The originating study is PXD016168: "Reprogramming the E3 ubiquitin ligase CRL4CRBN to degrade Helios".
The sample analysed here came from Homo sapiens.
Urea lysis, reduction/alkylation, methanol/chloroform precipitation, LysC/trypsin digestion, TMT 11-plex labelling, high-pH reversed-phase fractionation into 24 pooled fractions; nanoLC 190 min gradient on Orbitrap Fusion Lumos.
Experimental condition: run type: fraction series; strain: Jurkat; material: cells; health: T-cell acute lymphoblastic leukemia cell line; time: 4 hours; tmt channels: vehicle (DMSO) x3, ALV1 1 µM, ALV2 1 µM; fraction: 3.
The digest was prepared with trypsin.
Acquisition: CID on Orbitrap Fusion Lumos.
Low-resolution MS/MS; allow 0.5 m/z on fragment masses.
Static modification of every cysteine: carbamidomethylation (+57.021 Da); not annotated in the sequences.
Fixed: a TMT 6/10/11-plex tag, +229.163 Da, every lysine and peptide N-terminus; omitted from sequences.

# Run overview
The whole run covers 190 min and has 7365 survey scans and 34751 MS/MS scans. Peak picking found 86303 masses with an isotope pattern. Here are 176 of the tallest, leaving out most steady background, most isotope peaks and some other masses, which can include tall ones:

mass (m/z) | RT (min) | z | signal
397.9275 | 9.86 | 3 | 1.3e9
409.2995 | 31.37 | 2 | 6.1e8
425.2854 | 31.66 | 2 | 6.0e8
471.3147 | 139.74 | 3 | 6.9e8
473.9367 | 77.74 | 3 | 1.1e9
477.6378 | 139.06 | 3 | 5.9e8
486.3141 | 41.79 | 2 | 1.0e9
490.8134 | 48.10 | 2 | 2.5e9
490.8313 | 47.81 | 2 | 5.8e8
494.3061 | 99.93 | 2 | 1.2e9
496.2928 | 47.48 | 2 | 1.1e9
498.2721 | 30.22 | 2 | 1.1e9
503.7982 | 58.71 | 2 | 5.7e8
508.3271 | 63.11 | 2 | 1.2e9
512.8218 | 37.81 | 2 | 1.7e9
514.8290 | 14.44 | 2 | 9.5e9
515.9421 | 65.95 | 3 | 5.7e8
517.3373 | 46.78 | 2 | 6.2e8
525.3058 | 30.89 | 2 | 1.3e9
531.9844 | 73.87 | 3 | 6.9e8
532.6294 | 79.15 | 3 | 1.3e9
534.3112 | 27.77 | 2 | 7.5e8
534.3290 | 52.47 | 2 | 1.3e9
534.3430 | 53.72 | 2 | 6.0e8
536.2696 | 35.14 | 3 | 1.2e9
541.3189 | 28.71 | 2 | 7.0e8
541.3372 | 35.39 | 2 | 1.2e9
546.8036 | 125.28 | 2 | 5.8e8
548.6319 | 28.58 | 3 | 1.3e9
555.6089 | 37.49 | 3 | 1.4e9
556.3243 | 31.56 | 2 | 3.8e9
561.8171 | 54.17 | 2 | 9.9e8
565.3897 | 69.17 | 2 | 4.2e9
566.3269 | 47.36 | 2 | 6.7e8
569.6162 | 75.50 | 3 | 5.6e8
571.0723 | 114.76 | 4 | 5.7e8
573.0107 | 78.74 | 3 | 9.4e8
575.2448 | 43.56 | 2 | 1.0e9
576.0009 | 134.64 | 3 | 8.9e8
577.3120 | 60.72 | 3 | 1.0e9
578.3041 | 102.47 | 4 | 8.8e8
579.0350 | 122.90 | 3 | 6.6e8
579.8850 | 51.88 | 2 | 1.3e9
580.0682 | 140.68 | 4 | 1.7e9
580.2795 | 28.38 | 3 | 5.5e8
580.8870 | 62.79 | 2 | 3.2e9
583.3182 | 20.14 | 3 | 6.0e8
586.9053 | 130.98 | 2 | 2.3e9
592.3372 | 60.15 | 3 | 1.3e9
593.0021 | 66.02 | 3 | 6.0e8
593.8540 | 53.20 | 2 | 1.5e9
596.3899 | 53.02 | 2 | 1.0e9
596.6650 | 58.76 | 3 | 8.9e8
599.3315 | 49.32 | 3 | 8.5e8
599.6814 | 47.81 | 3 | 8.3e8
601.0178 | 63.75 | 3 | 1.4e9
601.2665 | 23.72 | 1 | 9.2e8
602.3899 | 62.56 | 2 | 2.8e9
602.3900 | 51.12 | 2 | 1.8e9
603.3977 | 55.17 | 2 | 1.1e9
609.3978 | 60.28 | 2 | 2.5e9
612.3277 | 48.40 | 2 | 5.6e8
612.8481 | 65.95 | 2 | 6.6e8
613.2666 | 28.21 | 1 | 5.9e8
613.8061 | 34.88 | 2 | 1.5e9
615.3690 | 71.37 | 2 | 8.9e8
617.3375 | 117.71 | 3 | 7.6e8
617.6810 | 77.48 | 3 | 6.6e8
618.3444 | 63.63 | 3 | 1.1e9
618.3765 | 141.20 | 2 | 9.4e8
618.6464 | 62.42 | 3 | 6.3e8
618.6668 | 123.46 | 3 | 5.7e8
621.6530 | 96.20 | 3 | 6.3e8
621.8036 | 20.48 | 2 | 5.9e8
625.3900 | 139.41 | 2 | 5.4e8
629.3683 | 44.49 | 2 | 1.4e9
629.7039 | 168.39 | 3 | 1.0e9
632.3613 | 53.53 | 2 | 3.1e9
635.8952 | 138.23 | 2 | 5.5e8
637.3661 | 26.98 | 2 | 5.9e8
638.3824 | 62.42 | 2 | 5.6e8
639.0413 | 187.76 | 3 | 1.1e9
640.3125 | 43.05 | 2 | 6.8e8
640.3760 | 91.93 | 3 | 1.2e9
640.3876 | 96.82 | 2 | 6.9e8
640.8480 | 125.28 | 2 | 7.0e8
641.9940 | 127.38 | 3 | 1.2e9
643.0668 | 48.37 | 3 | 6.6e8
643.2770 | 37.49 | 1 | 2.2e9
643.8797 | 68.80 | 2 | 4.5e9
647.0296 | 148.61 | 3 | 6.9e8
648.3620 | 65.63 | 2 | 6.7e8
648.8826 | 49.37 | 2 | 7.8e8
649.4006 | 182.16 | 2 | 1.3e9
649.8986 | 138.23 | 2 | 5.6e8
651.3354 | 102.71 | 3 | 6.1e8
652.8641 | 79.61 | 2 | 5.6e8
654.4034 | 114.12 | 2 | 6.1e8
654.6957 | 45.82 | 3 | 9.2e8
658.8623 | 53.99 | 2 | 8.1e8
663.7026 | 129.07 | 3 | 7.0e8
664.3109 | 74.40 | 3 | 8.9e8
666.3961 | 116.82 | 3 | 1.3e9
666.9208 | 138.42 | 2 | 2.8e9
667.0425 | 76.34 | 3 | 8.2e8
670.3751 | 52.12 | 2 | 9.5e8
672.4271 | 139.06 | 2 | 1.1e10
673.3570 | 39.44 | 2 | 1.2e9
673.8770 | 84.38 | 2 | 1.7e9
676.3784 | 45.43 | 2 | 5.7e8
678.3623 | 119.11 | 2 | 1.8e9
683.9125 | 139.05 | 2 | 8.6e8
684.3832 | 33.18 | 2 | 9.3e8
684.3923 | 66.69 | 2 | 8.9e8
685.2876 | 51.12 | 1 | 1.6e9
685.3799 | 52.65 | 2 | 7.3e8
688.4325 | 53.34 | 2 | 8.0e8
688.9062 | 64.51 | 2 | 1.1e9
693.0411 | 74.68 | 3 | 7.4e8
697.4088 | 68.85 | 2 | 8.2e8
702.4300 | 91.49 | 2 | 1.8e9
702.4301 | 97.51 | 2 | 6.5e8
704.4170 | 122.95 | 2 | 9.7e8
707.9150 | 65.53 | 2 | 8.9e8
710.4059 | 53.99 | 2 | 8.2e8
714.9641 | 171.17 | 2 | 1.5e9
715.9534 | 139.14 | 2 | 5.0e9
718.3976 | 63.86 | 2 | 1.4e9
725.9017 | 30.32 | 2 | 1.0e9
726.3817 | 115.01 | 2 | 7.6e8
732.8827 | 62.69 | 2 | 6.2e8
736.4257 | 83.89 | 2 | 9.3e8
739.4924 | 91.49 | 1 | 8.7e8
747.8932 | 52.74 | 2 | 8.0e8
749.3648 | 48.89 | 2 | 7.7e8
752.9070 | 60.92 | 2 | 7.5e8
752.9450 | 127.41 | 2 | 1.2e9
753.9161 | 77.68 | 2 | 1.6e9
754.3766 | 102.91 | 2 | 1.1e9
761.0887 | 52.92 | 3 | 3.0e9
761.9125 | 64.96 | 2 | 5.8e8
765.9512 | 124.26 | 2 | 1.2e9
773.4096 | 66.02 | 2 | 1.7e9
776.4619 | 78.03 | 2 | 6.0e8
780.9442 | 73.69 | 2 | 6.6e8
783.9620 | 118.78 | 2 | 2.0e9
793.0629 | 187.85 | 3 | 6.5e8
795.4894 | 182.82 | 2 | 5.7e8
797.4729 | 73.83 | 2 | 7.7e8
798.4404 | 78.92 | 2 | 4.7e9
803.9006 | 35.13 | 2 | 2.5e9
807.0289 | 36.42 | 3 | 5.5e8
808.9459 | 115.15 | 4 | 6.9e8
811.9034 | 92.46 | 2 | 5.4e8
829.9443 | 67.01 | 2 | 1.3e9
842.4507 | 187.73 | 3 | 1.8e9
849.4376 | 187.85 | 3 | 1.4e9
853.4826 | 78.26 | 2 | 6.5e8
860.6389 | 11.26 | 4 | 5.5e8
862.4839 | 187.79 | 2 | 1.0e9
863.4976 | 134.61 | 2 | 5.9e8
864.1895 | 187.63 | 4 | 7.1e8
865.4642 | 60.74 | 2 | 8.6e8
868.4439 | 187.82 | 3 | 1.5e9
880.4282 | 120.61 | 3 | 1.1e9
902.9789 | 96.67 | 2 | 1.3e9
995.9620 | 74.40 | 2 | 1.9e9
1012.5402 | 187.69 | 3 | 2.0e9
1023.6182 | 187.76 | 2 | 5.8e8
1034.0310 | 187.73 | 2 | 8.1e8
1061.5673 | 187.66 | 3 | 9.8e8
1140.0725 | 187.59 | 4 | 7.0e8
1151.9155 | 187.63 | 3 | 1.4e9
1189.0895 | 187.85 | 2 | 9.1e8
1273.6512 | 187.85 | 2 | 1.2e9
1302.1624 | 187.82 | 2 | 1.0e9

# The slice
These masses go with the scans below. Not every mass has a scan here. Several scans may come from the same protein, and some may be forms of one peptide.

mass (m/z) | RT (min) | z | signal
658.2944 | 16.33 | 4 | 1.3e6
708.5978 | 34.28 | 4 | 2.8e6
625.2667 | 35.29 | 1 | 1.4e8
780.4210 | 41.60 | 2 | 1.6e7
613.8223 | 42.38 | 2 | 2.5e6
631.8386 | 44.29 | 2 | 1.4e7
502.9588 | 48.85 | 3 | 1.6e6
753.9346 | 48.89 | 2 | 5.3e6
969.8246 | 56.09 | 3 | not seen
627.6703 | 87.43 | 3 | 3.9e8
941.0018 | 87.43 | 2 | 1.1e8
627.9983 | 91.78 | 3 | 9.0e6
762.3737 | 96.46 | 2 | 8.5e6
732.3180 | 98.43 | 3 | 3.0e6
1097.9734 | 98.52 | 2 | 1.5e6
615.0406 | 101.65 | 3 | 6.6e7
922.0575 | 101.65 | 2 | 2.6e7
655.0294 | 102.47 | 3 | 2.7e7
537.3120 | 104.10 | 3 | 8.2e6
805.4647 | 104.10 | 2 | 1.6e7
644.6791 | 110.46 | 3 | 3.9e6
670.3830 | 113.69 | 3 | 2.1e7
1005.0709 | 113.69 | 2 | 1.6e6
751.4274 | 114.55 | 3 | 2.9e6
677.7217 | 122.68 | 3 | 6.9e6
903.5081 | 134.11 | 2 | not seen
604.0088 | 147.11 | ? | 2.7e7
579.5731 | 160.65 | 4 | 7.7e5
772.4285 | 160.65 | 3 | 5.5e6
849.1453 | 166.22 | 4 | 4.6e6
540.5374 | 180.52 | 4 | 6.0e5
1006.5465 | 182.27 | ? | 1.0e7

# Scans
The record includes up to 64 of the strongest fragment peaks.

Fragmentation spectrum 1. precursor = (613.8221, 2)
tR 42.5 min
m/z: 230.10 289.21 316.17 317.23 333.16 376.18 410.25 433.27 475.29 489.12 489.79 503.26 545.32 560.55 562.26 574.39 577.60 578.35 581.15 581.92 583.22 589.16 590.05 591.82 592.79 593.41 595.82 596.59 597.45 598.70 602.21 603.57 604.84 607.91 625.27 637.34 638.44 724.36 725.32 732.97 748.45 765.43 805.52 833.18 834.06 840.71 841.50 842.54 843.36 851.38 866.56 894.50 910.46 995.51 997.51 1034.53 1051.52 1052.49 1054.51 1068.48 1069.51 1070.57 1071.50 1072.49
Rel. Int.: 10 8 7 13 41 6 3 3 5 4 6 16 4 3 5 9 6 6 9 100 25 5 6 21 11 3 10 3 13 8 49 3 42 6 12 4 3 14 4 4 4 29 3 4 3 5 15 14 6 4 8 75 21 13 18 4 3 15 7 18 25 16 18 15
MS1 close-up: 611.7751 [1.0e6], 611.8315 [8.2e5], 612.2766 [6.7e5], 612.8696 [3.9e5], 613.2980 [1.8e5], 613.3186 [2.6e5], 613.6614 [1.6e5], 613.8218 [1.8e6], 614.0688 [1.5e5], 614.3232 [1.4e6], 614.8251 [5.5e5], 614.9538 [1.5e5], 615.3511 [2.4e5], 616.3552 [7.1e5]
Peak labels: 894.50 b5; 602.21 b3; 604.84 p-H2O(2+); 333.16 y3; 765.43 b4; 910.46 y7; 503.26 b2; 1052.49 b7; 724.36 y6; 995.51 b6; 317.23 b1; 625.27 y5; 574.39 a3; 289.21 a1; 316.17 y3-NH3; 475.29 a2; 725.32 y6 isotope; 1034.53 b7-H2O
Best match: SWVYETGR (0.99)

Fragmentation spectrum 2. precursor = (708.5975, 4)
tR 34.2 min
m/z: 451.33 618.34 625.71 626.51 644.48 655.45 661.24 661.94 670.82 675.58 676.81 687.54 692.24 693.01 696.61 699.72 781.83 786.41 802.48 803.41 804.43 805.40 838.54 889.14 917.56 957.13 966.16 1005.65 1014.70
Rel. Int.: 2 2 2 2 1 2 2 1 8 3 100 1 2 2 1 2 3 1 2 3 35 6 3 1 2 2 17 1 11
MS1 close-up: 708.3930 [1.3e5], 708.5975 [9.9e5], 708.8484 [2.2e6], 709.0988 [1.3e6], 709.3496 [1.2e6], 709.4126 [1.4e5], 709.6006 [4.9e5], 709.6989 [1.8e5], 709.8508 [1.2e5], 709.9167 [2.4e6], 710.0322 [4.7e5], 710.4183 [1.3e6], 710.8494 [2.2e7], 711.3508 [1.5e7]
Peak labels: 676.81 y18(3+) or b12-H2O(2+); 804.43 b6; 966.16 y17(2+); 1014.70 y18(2+); 805.40 b6 isotope; 803.41 y6; 675.58 b5; 781.83 y13(2+); 917.56 y16(2+)
Best match: TLSSGEPPGTLTSAM[Oxidation]THDEDLDRR (0.90)

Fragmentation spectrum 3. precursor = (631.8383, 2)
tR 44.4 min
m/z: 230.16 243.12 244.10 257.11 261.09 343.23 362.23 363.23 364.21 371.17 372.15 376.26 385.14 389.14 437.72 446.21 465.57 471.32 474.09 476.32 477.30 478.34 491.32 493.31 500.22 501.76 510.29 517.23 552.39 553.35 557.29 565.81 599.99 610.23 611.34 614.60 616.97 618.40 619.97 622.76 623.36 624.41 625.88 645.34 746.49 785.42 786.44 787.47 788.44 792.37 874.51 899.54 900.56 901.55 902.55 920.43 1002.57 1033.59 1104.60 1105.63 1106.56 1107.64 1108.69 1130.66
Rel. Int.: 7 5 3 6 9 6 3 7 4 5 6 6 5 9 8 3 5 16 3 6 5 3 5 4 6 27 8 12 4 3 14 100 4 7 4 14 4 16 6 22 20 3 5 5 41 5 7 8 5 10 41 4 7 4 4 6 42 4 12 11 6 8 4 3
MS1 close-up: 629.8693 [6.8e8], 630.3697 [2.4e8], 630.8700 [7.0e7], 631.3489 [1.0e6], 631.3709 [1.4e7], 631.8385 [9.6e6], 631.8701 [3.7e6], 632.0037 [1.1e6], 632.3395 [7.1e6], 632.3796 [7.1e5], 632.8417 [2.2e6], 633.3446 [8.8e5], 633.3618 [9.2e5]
Peak labels: 1002.57 b6; 874.51 b5; 746.49 b4; 622.76 p-H2O(2+); 471.32 b2; 618.40 b3; 517.23 y4; 792.37 y6; 261.09 y2; 389.14 y3; 500.22 y4-NH3; 343.23 b1; 920.43 y7; 372.15 y3-NH3; 371.17 y3-H2O; 243.12 y2-H2O; 645.34 y5; 1130.66 b7
Best match: LQFQQQQN (0.99)

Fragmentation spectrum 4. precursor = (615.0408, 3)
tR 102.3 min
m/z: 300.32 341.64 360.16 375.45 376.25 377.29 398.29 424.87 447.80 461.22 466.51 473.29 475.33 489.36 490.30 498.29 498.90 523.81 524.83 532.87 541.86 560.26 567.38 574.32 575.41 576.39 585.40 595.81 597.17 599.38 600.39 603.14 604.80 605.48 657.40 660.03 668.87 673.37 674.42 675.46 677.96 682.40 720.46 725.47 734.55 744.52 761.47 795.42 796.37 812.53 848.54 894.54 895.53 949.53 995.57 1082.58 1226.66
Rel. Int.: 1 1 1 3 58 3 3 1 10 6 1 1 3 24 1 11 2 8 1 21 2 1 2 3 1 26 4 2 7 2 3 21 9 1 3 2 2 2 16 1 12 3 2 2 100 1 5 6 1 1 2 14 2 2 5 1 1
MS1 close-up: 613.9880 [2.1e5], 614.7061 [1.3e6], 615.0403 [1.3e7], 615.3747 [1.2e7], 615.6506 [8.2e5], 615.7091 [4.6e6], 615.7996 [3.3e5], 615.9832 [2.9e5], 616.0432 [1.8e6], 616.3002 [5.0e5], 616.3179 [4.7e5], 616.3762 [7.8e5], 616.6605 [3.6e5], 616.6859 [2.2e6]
Peak labels: 734.55 b12(2+); 376.25 y1; 576.39 b9-H2O(2+); 489.36 y2; 532.87 b8-H2O(2+); 674.42 y4; 894.54 b6; 677.96 b11(2+); 498.29 b7(2+); 447.80 b6(2+); 604.80 b10-H2O(2+); 795.42 b5; 995.57 b7; 761.47 y5; 585.40 b9(2+); 600.39 y3-NH3; 475.33 y7(2+); 657.40 y4-NH3; 377.29 y1 isotope; 682.40 b4; 541.86 b8(2+); 725.47 b12-H2O(2+); 848.54 y6; 895.53 b6 isotope; 949.53 y7; 675.46 y4 isotope; 1226.66 b10; 1082.58 b8; 490.30 y2 isotope; 796.37 b5 isotope
Best match: PQNILVTSSGQIK (0.99)

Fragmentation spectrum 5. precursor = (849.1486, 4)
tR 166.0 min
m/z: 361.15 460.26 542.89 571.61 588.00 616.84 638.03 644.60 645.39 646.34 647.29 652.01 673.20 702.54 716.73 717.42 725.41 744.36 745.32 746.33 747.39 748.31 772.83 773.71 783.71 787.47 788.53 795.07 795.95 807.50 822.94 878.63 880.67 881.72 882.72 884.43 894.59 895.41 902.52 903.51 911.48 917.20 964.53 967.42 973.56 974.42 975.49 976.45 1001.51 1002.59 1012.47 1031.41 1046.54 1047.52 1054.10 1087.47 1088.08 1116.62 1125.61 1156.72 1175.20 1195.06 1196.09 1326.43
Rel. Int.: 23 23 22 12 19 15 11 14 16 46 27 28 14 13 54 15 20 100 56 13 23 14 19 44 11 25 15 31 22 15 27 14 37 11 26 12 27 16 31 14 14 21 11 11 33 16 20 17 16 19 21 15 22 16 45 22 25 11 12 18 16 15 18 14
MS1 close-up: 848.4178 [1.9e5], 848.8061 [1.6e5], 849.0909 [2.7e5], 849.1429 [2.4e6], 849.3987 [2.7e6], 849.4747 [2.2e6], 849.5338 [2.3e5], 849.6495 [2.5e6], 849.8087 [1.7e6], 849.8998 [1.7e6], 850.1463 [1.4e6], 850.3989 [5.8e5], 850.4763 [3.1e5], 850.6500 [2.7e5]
Peak labels: 744.36 b5; 745.32 b5 isotope; 646.34 y5; 973.56 y19(2+); 894.59 y17(2+); 361.15 y3; 460.26 y4; 747.39 y6; 1046.54 y9; 1087.47 b19-H2O(2+); 975.49 y8; 1047.52 y9 isotope
Best match: DPCAAPNEGFCSAGVQTEAGVADLTWVGER (0.90)

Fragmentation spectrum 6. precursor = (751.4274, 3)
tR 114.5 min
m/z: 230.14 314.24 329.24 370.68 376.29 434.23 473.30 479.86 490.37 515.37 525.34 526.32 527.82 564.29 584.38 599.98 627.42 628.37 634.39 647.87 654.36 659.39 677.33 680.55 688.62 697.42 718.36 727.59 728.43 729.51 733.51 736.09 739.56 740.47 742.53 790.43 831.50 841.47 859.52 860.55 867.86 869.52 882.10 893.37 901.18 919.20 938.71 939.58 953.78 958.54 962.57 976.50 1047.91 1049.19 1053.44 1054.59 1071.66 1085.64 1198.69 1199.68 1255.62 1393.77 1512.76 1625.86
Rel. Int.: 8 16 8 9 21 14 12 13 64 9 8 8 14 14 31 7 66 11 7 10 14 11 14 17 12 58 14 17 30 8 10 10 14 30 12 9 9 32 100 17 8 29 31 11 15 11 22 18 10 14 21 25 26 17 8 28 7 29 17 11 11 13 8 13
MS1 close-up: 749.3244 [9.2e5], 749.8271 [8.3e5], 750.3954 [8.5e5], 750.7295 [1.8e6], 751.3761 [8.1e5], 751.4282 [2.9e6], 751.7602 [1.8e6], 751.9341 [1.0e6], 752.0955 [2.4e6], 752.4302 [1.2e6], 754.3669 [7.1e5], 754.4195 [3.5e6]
Peak labels: 859.52 b7; 627.42 y3; 490.37 y2; 697.42 y10(2+); 584.38 y8(2+); 882.10 b15(2+); 728.43 b6-H2O; 740.47 y4; 869.52 y5; 1085.64 b9; 1054.59 y7; 376.29 y1; 962.57 y16(2+); 1198.69 b10; 860.55 b7 isotope; 314.24 y3(2+); 527.82 y7(2+); 1625.86 b14; 1393.77 y10; 473.30 y2-NH3; 688.62 y10-H2O(2+); 1199.68 b10 isotope; 659.39 b5; 1255.62 b11; 919.20 y15(2+); 515.37 b3; 831.50 a7; 329.24 b1; 729.51 b6-H2O isotope; 1512.76 b13; 599.98 b10(2+)
Best match: VSVGSSLPELGQELHNK (0.99)

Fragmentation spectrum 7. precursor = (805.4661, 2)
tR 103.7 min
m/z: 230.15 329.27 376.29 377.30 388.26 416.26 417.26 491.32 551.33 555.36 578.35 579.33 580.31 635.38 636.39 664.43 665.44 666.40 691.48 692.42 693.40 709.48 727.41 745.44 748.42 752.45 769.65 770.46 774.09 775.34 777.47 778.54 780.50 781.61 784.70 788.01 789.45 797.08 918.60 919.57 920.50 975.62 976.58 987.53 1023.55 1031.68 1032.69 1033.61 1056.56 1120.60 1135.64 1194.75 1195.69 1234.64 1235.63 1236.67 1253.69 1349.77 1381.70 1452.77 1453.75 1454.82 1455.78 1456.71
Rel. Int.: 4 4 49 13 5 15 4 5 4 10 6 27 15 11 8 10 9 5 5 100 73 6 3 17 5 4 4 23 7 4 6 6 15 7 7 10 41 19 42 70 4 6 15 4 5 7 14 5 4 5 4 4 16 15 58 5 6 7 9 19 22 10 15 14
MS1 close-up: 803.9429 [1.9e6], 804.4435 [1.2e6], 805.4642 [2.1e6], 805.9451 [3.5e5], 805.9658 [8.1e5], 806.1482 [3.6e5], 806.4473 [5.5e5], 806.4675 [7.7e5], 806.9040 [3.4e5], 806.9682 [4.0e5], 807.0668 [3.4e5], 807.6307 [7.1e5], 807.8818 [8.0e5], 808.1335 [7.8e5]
Peak labels: 692.42 y5 or b4; 376.29 y1; 918.60 y7; 579.33 b3; 1234.64 b10; 416.26 b2; 1032.69 b8; 377.30 y1 isotope; 635.38 y4; 664.43 a4; 1031.68 y8; 975.62 b7; 578.35 y3; 777.47 a5; 1033.61 b8 isotope; 491.32 y2; 388.26 a2; 417.26 b2 isotope; 551.33 a3; 1194.75 y9
Best match: GEYILLGGSDK (0.99)

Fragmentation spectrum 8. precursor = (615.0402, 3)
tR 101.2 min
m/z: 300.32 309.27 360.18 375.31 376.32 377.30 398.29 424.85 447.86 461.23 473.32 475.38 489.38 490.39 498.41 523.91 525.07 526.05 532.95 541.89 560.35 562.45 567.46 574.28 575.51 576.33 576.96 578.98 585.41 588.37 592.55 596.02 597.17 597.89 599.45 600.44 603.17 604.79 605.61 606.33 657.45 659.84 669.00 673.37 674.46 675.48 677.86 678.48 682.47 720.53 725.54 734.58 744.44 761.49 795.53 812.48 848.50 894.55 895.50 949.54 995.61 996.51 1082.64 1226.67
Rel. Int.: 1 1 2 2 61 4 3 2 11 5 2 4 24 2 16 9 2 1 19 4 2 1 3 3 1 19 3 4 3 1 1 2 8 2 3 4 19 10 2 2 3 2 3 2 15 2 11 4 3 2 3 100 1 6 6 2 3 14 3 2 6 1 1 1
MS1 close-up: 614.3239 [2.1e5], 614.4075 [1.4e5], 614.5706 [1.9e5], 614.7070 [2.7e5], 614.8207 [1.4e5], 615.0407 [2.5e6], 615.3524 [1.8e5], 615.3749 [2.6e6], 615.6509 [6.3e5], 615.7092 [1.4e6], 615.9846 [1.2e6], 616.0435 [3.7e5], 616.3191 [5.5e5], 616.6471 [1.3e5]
The same precursor as scan 4. Shared peaks include that scan's b12(2+), y1, y2, y4, y5, y6, y7 and y7(2+).
Peak labels: 734.58 b12(2+); 376.32 y1; 489.38 y2; 532.95 b8-H2O(2+); 576.33 b9-H2O(2+); 498.41 b7(2+); 674.46 y4; 894.55 b6; 447.86 b6(2+); 677.86 b11(2+); 604.79 b10-H2O(2+); 795.53 b5; 995.61 b7; 761.49 y5; 377.30 y1 isotope; 600.44 y3-NH3; 541.89 b8(2+); 475.38 y7(2+); 682.47 b4; 599.45 y3-H2O; 895.50 b6 isotope; 725.54 b12-H2O(2+); 669.00 b11-H2O(2+); 657.45 y4-NH3; 585.41 b9(2+); 848.50 y6; 424.85 y6(2+); 949.54 y7; 490.39 y2 isotope; 675.48 y4 isotope; 1082.64 b8; 996.51 b7 isotope; 1226.67 b10
Best match: PQNILVTSSGQIK (0.99)

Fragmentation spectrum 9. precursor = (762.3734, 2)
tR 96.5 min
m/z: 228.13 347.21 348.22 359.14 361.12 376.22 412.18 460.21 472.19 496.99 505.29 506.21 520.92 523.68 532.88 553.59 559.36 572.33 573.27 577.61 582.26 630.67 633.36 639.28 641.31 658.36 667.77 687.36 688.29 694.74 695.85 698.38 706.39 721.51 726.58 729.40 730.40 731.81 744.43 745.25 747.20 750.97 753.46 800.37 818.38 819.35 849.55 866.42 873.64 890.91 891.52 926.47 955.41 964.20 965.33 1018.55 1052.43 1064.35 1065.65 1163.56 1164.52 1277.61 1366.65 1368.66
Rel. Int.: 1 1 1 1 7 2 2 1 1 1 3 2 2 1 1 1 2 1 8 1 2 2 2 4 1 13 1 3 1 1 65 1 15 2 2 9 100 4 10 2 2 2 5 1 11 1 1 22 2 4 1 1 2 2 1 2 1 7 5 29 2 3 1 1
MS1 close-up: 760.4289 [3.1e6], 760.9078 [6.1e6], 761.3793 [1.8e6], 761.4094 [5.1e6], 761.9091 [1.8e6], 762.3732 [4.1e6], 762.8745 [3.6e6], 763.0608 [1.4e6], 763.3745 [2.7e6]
Peak labels: 1163.56 b8; 866.42 b5; 706.39 b4; 658.36 y6; 818.38 y7; 361.12 y3; 753.46 p-H2O(2+); 1277.61 b9; 1164.52 b8 isotope; 819.35 y7 isotope
Best match: NQSFCPTVNLD (0.99)

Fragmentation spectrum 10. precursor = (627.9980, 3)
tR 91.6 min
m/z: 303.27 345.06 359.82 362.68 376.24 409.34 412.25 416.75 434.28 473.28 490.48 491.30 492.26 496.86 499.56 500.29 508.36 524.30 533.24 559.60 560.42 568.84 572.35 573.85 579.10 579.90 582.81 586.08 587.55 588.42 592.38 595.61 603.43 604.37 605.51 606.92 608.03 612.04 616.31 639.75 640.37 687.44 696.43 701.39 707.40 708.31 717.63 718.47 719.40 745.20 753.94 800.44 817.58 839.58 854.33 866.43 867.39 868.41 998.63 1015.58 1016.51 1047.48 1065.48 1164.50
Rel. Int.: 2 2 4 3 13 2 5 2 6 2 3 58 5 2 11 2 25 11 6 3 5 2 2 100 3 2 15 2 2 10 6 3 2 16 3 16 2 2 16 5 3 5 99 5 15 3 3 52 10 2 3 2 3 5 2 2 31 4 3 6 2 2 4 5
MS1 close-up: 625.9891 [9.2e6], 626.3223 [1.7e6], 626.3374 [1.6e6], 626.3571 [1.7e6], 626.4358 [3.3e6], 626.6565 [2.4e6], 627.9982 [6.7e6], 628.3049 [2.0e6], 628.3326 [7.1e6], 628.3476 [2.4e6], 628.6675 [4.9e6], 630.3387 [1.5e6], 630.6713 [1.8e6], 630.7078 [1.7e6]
Peak labels: 573.85 b8-H2O(2+); 696.43 b10(2+); 491.30 y2; 718.47 y4; 867.39 b5; 508.36 y7(2+); 604.37 y3; 582.81 b8(2+); 707.40 b4; 376.24 y1; 499.56 y7-H2O(2+); 524.30 b7-H2O(2+); 588.42 y8(2+); 719.40 y4 isotope; 1015.58 y7; 533.24 b7(2+); 492.26 y2 isotope; 1164.50 b8; 560.42 b3; 701.39 y4-NH3; 868.41 b5 isotope; 1065.48 b7; 753.94 b11(2+); 708.31 b4 isotope; 817.58 y5; 605.51 y3 isotope; 409.34 y5(2+); 1047.48 b7-H2O; 800.44 y5-NH3; 1016.51 y7 isotope
Best match: N[Deamidated]QSFCPTVNLDK (0.90); NQ[Deamidated]SFCPTVNLDK (0.05)
The doubt is over which residue is modified.

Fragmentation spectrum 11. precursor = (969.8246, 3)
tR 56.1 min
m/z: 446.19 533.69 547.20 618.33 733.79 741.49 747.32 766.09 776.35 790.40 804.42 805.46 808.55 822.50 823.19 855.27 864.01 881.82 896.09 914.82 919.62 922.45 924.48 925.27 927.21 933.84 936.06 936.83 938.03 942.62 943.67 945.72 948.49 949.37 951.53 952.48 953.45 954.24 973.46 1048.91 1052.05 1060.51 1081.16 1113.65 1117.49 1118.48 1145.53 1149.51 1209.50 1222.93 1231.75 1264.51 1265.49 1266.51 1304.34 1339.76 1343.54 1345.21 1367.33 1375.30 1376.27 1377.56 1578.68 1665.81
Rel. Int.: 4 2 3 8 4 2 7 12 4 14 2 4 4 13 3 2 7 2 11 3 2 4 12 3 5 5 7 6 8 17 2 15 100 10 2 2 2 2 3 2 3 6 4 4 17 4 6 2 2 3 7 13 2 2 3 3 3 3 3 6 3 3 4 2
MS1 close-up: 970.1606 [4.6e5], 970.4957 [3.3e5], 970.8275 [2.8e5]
Peak labels: 1117.49 y11; 1264.51 y12; 822.50 b12(2+); 766.09 b11(2+); 924.48 b14(2+); 896.09 b13(2+); 618.33 y6; 1231.75 b20(2+); 747.32 y7; 1145.53 b18(2+); 1060.51 y10; 1118.48 y11 isotope; 1113.65 b7; 1578.68 y15; 446.19 y4; 805.46 b3; 1081.16 b17(2+); 973.46 y9; 1304.34 y23(2+); 1052.05 y21(2+); 1377.56 y13; 1367.33 b23(2+); 547.20 y5; 1665.81 y16; 1265.49 y12 isotope
Best match: AM[Oxidation]KPPGGESSNLFGSPEEATPSSR (0.99)

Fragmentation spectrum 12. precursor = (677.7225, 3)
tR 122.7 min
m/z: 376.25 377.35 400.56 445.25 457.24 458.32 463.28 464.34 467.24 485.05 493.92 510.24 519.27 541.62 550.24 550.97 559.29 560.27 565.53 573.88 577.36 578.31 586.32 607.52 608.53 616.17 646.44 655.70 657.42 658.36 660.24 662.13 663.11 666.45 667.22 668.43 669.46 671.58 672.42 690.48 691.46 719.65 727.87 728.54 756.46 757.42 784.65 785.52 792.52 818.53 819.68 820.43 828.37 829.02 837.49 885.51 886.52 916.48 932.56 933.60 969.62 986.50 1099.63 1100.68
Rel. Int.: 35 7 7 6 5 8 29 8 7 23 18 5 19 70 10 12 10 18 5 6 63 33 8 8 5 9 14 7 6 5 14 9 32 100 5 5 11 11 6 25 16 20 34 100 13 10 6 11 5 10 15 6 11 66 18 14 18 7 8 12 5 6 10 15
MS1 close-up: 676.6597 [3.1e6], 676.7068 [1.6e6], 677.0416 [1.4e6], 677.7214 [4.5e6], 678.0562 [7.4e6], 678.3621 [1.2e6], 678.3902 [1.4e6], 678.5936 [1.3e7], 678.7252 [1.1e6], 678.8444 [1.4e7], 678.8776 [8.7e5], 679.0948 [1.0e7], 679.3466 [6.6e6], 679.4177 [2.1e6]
Peak labels: 541.62 b8-H2O(2+); 577.36 y3; 376.25 y1; 727.87 b11(2+); 463.28 y2; 690.48 y4; 493.92 b7(2+); 819.68 b13-H2O(2+); 885.51 b6; 756.46 b5; 671.58 b10(2+); 828.37 b13(2+); 550.24 b8(2+); 818.53 y5; 1099.63 b8; 607.52 b9(2+); 932.56 y6; 586.32 b3; 464.34 y2 isotope; 377.35 y1 isotope; 657.42 b4; 573.88 y8(2+); 445.25 y2-H2O; 986.50 b7; 457.24 b2
Best match: NLEAVETLNQLNSK (0.99)

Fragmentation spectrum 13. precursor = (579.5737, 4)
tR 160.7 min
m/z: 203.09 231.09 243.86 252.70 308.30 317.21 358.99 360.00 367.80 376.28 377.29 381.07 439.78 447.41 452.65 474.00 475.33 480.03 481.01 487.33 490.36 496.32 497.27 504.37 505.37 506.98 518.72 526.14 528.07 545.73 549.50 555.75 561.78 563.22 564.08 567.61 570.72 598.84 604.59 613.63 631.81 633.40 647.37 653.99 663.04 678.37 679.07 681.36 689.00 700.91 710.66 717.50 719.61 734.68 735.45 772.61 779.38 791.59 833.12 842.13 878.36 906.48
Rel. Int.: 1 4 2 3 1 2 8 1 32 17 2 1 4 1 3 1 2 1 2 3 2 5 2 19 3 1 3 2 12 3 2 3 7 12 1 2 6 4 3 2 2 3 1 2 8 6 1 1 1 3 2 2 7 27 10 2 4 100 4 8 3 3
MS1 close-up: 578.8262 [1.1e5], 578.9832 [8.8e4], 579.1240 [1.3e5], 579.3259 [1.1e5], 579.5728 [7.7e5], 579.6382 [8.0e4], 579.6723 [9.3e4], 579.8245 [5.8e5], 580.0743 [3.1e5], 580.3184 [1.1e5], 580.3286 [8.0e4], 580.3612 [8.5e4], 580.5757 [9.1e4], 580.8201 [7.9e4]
Peak labels: 791.59 b12(2+); 367.80 y4(2+); 734.68 b11(2+) or y4; 504.37 y2; 376.28 y1; 563.22 b3; 663.04 y9(2+); 842.13 b13(2+); 719.61 y10(2+); 678.37 b10(2+); 779.38 b5; 505.37 y2 isotope; 878.36 b6; 633.40 y3; 252.70 y2(2+); 487.33 y2-NH3; 906.48 b14(2+); 549.50 y7(2+); 613.63 y8(2+); 377.29 y1 isotope; 564.08 b3 isotope
Best match: DSMTDVIVQHLITEQK (0.99)

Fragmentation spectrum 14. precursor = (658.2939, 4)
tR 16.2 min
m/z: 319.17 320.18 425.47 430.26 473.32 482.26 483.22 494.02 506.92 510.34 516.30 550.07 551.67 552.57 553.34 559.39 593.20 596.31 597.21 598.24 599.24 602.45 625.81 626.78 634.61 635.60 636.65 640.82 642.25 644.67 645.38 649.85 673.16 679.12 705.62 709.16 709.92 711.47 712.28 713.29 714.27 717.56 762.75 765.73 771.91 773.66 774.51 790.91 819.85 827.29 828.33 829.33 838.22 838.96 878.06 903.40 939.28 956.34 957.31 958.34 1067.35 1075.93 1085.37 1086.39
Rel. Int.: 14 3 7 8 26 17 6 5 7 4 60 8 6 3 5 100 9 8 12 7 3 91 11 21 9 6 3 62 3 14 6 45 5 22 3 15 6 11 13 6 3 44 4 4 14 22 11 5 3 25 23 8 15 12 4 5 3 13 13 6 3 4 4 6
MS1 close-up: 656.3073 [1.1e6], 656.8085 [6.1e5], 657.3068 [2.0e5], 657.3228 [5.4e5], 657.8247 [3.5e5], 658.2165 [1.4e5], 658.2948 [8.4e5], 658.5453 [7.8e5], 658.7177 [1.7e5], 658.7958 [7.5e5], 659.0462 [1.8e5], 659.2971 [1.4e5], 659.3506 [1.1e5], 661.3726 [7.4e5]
Peak labels: 559.39 a1; 516.30 b9(3+); 827.29 y7; 773.66 b9(2+); 482.26 y4; 709.16 b8(2+); 838.22 b10(2+); 644.67 b7(2+); 319.17 y3; 956.34 y8; 712.28 y6; 597.21 y5; 713.29 y6 isotope; 483.22 y4 isotope; 1085.37 y9; 939.28 y8-NH3; 1067.35 y9-H2O
Best match: KFN[Deamidated]HDGEEEEEDDDYGSR (0.95)

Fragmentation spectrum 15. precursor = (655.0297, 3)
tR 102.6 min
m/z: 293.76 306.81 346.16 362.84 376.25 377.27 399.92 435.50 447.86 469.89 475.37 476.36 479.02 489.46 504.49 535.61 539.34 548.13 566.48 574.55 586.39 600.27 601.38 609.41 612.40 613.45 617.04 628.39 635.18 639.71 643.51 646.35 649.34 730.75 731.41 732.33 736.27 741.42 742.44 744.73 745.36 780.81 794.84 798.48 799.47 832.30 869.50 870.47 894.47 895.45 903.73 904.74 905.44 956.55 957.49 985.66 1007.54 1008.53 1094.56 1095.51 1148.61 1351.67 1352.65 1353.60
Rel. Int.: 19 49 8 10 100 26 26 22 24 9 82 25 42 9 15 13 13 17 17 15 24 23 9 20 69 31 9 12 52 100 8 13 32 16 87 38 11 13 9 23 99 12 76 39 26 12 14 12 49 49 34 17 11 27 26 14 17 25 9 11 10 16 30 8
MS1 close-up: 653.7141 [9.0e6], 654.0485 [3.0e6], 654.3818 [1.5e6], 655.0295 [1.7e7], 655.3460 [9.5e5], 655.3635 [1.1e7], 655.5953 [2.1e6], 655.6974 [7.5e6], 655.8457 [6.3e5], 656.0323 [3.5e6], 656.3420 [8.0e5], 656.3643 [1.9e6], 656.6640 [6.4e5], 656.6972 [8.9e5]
Peak labels: 376.25 y1; 745.36 b12(2+); 731.41 b5; 475.37 y2; 794.84 b13(2+); 612.40 y3; 306.81 y3(2+); 894.47 b6; 479.02 y7(2+); 798.48 y5; 732.33 b5 isotope; 649.34 p-H2O(3+); 613.45 y3 isotope; 956.55 y7; 399.92 y5(2+); 799.47 y5 isotope; 377.27 y1 isotope; 476.36 y2 isotope; 600.27 b4; 435.50 y6(2+); 1007.54 b7; 548.13 b8(2+); 1351.67 b11; 574.55 b9-H2O(2+); 504.49 b7(2+); 869.50 y6; 535.61 y8(2+); 741.42 y4; 832.30 y13(2+); 1094.56 b8; 601.38 b4 isotope; 617.04 y9(2+); 469.89 y7-H2O(2+)
Best match: AAVEMYISAGEHVK (0.99)

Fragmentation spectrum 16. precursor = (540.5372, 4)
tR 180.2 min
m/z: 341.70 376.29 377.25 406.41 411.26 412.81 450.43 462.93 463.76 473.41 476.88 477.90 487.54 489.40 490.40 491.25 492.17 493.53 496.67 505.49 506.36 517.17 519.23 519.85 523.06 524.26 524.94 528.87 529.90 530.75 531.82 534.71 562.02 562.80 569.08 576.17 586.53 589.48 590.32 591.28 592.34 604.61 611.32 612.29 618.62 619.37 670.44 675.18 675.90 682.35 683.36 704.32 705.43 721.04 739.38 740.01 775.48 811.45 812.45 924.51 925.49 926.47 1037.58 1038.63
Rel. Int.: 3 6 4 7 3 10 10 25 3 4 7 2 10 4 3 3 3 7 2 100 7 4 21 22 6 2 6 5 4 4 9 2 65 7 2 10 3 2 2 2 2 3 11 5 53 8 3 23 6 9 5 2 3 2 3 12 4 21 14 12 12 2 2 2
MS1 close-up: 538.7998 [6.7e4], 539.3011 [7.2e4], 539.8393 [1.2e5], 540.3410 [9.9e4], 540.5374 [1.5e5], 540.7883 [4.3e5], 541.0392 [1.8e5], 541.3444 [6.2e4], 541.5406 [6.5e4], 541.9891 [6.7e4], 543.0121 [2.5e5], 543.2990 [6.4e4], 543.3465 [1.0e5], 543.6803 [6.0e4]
Peak labels: 505.49 y8(2+); 562.02 y9(2+); 618.62 y10(2+); 462.93 b6(2+); 675.18 y11(2+); 811.45 b5; 812.45 b5 isotope; 924.51 b6; 611.32 b3; 412.81 y10(3+); 576.17 b8(2+); 450.43 y11(3+); 682.35 b4; 683.36 b4 isotope; 612.29 b3 isotope; 739.38 y12(2+); 1037.58 b7
Best match: FYAAEIILGLEHM[Oxidation]HNR (0.99)

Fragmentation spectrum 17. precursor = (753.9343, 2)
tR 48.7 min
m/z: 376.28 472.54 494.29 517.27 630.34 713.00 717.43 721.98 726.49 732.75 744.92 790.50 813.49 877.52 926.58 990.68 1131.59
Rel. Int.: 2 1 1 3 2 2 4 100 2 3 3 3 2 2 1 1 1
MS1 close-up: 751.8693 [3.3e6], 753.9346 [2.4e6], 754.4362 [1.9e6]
Peak labels: 717.43 b5; 517.27 b3; 744.92 p-H2O(2+); 790.50 y5; 630.34 b4; 877.52 y6; 376.28 y1; 1131.59 b9
Best match: TGEISPGM[Oxidation]IK (0.90)

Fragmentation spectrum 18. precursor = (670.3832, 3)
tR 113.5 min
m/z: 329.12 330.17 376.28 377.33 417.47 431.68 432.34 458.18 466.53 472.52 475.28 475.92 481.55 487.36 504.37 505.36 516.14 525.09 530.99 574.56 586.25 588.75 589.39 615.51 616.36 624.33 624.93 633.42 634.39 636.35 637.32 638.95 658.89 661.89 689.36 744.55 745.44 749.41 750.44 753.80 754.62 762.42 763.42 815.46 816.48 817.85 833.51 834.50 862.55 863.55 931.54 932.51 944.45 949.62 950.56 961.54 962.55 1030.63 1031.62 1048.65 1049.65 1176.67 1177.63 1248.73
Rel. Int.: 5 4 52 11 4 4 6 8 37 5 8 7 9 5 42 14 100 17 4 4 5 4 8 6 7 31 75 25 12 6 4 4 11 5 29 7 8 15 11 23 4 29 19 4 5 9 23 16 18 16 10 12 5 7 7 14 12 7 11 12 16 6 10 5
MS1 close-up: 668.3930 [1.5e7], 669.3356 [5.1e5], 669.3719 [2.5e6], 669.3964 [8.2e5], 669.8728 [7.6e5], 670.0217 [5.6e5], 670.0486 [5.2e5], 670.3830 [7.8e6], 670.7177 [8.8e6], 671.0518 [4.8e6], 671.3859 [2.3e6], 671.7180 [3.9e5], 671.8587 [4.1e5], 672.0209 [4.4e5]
Peak labels: 516.14 b8-H2O(2+); 376.28 y1; 504.37 y2; 466.53 b7-H2O(2+); 624.33 b10(2+); 762.42 y4; 689.36 b11(2+); 633.42 y3; 753.80 b12(2+); 833.51 y5; 862.55 b6; 525.09 b8(2+); 834.50 y5 isotope; 749.41 b5; 505.36 y2 isotope; 961.54 y6; 634.39 y3 isotope; 1048.65 b8; 377.33 y1 isotope; 931.54 b7-H2O; 817.85 b13(2+); 481.55 y6(2+); 745.44 y4-NH3; 475.28 b7(2+); 949.62 b7; 1030.63 b8-H2O; 616.36 y3-NH3; 636.35 b4; 1176.67 b9; 944.45 y6-NH3; 816.48 y5-NH3; 487.36 y2-NH3; 530.99 y7(2+); 815.46 y5-H2O; 574.56 y8(2+); 637.32 b4 isotope
Best match: ATAYILSVQAEEQK (0.99)

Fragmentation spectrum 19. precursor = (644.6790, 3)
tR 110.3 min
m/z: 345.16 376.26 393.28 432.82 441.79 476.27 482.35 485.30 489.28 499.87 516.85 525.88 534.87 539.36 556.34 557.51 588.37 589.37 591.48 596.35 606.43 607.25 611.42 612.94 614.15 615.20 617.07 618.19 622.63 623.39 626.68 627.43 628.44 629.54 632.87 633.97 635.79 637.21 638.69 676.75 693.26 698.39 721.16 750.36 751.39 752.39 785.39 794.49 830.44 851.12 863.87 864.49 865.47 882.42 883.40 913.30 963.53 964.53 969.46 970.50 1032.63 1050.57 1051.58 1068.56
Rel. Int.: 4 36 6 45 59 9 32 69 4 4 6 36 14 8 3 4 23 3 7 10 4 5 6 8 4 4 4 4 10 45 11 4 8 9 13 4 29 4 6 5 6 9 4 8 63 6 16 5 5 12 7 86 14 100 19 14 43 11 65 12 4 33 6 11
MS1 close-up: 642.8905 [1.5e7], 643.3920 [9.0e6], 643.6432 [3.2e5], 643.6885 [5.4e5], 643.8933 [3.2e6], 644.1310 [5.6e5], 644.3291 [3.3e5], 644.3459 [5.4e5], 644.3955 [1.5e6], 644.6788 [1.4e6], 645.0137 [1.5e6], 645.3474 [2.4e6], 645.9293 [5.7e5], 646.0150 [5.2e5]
Peak labels: 882.42 y8; 864.49 b5; 485.30 y9(2+); 969.46 y9; 751.39 b4; 441.79 y8(2+); 432.82 b5(2+) or y8-H2O(2+); 963.53 b6; 525.88 b7(2+); 1050.57 b7; 482.35 y4; 588.37 b3; 883.40 y8 isotope; 785.39 y7; 534.87 y10(2+); 865.47 b5 isotope; 970.50 y9 isotope; 851.12 b13(2+); 1068.56 y10; 964.53 b6 isotope; 476.27 y9-H2O(2+); 698.39 y6; 591.48 y11(2+); 393.28 y7(2+); 1051.58 b7 isotope; 611.42 y5; 752.39 b4 isotope; 794.49 b12(2+); 345.16 y3; 589.37 b3 isotope
Best match: NLMYLVSPSSEHLGR (0.99)

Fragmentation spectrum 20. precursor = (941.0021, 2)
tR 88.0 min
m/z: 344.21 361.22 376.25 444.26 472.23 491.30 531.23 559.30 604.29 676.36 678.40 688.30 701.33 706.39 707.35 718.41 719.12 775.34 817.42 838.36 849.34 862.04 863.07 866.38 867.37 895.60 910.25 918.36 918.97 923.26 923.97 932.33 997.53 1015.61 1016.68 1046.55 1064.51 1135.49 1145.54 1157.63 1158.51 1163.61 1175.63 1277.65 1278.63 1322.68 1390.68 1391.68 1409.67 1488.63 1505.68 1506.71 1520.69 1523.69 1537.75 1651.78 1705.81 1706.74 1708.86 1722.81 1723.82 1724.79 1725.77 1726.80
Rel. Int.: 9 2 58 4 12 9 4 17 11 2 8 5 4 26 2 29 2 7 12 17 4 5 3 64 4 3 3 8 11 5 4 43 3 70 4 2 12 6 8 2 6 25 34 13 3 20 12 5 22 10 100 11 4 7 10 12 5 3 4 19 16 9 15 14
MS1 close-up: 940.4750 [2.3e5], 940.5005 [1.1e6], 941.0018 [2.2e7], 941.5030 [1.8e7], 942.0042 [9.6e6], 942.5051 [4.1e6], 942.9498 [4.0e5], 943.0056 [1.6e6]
Against scan 10, the neutral mass is about 0.98 Da lighter. Recurring here: that scan's y1, y2, y3, y4, y5 and y7.
Peak labels: 1505.68 b11; 1015.61 y7; 866.38 b5; 376.25 y1; 932.33 p-H2O(2+); 1175.63 y8; 718.41 y4; 706.39 b4; 1163.61 b8; 1409.67 y10; 1322.68 y9; 559.30 b3; 838.36 a5; 1277.65 b9; 1064.51 b7; 1390.68 b10; 472.23 b2; 817.42 y5; 1506.71 b11 isotope; 604.29 y3; 1488.63 b11-NH3; 1537.75 y11; 491.30 y2; 344.21 b1; 678.40 a4; 1145.54 b8-H2O; 1135.49 a8; 1158.51 y8-NH3; 688.30 b4-H2O; 1016.68 y7 isotope; 701.33 y4-NH3; 849.34 b5-NH3; 444.26 a2; 1520.69 y11-NH3; 867.37 b5 isotope; 531.23 a3; 1278.63 b9 isotope; 997.53 y7-H2O; 707.35 b4 isotope; 1157.63 y8-H2O; 1046.55 b7-H2O
Best match: NQSFCPTVNLDK (0.99)

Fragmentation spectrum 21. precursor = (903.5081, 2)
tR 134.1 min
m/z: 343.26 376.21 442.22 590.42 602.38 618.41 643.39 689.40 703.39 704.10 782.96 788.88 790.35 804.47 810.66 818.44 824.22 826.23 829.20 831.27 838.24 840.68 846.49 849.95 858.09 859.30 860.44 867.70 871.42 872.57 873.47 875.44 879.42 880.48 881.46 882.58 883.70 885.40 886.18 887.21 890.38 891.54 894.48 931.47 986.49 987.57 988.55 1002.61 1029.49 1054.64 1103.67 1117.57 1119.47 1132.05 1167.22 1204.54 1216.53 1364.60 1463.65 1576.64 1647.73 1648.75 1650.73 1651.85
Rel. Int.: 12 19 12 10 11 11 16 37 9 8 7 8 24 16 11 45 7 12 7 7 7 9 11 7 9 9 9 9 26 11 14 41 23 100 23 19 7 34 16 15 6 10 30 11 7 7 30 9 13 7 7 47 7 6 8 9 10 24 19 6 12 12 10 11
Peak labels: 1117.57 b8; 818.44 b5; 875.44 y6; 689.40 y4; 988.55 y7; 894.48 p-H2O(2+); 790.35 a5; 1364.60 y10; 1463.65 y11; 376.21 y1; 804.47 y5; 442.22 b2; 343.26 b1; 931.47 b6; 602.38 b3; 590.42 y3; 1216.53 b9; 1002.61 b7; 703.39 b4; 1204.54 y9; 1103.67 y8
Best match: LVCTDIADVS[Formyl]VK (0.90)

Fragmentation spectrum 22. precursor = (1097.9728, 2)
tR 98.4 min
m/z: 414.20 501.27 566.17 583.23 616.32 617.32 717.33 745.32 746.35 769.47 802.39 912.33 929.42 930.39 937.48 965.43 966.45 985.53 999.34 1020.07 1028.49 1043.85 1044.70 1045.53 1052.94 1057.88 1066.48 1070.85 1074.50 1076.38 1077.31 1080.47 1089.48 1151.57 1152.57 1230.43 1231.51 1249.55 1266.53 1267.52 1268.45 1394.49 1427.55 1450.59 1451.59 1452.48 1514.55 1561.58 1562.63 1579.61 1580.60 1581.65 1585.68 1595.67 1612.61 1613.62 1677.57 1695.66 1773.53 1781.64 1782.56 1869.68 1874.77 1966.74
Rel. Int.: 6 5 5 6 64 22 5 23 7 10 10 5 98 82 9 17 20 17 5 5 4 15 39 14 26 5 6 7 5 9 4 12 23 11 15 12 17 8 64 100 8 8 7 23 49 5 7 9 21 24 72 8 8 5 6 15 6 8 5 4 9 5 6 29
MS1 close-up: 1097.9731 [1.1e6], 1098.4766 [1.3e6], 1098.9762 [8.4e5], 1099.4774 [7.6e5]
Peak labels: 929.42 y7; 1266.53 b9; 616.32 b4; 1579.61 y12; 1450.59 y11; 745.32 b5; 617.32 b4 isotope; 1562.63 y12-NH3; 965.43 b7; 1230.43 y9; 1151.57 b8; 769.47 y6; 802.39 b6; 937.48 a7; 1561.58 y12-H2O; 1249.55 b9-NH3; 746.35 b5 isotope; 414.20 b2; 583.23 y4; 1612.61 b12; 1677.57 y13-NH3; 912.33 y7-NH3; 566.17 y4-NH3; 501.27 b3; 1595.67 b12-NH3; 717.33 a5; 1781.64 y14
Best match: PSSDEGYWDCSVCTFR (0.99)

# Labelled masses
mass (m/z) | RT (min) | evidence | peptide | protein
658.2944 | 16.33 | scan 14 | KFN[Deamidated]HDGEEEEEDDDYGSR | ZC3H14
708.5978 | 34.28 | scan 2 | TLSSGEPPGTLTSAM[Oxidation]THDEDLDRR | CCDC93
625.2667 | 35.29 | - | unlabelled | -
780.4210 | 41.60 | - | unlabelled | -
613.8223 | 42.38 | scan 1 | SWVYETGR | ZC3H14
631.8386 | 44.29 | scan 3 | LQFQQQQN | ZC3H14
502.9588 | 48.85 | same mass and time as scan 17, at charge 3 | TGEISPGM[Oxidation]IK | TPI1
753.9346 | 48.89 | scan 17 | TGEISPGM[Oxidation]IK | TPI1
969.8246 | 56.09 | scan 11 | AM[Oxidation]KPPGGESSNLFGSPEEATPSSR | JPT2
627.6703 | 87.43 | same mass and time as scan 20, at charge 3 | NQSFCPTVNLDK | RPL27A
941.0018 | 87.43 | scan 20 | NQSFCPTVNLDK | RPL27A
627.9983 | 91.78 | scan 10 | N[Deamidated]QSFCPTVNLDK (site uncertain) | RPL27A
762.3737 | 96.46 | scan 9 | NQSFCPTVNLD | RPL27A
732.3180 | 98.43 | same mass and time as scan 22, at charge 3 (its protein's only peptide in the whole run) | PSSDEGYWDCSVCTFR | YAF2 (rests on one peptide)
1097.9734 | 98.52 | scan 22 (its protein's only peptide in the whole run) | PSSDEGYWDCSVCTFR | YAF2 (rests on one peptide)
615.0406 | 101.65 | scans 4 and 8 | PQNILVTSSGQIK | CDK6
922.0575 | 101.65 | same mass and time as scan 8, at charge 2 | PQNILVTSSGQIK | CDK6
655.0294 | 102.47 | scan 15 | AAVEMYISAGEHVK | IFT122
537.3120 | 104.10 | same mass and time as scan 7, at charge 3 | GEYILLGGSDK | IFT122
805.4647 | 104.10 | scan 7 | GEYILLGGSDK | IFT122
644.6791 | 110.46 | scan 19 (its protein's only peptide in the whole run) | NLMYLVSPSSEHLGR | ATG14 (rests on one peptide)
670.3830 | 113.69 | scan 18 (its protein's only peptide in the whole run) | ATAYILSVQAEEQK | MYC (rests on one peptide)
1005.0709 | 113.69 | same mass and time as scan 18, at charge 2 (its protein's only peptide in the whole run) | ATAYILSVQAEEQK | MYC (rests on one peptide)
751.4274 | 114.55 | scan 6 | VSVGSSLPELGQELHNK | LMTK2
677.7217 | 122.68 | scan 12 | NLEAVETLNQLNSK | LMTK2
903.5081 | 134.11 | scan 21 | LVCTDIADVS[Formyl]VK | RNMT
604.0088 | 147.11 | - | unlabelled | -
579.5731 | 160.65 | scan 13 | DSMTDVIVQHLITEQK | IFT122
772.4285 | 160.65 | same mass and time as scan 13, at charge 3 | DSMTDVIVQHLITEQK | IFT122
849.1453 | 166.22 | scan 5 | DPCAAPNEGFCSAGVQTEAGVADLTWVGER | WDR77
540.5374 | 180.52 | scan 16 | FYAAEIILGLEHM[Oxidation]HNR | GRK2
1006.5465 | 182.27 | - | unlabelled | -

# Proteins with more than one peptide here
- Scans 1, 3 and 14: 3 peptides of Zinc finger CCCH domain-containing protein 14 (ZC3H14, Q6PJT7). These scans cover residues 232-239, 252-259 and 307-324 of its 736 residues.
- Scans 6 and 12: 2 peptides of Serine/threonine-protein kinase LMTK2 (LMTK2, Q8IWU2). These scans cover residues 912-928 and 943-956 of its 1503 residues.
- Scans 7, 13 and 15: 3 peptides of Intraflagellar transport protein 122 homolog (IFT122, Q9HBG6). These scans cover residues 292-302, 367-382 and 766-779 of its 1241 residues.
- Scans 9, 10 and 20: 2 peptides of Large ribosomal subunit protein uL15 (RPL27A, P46776). These scans cover residues 66-77 of its 148 residues.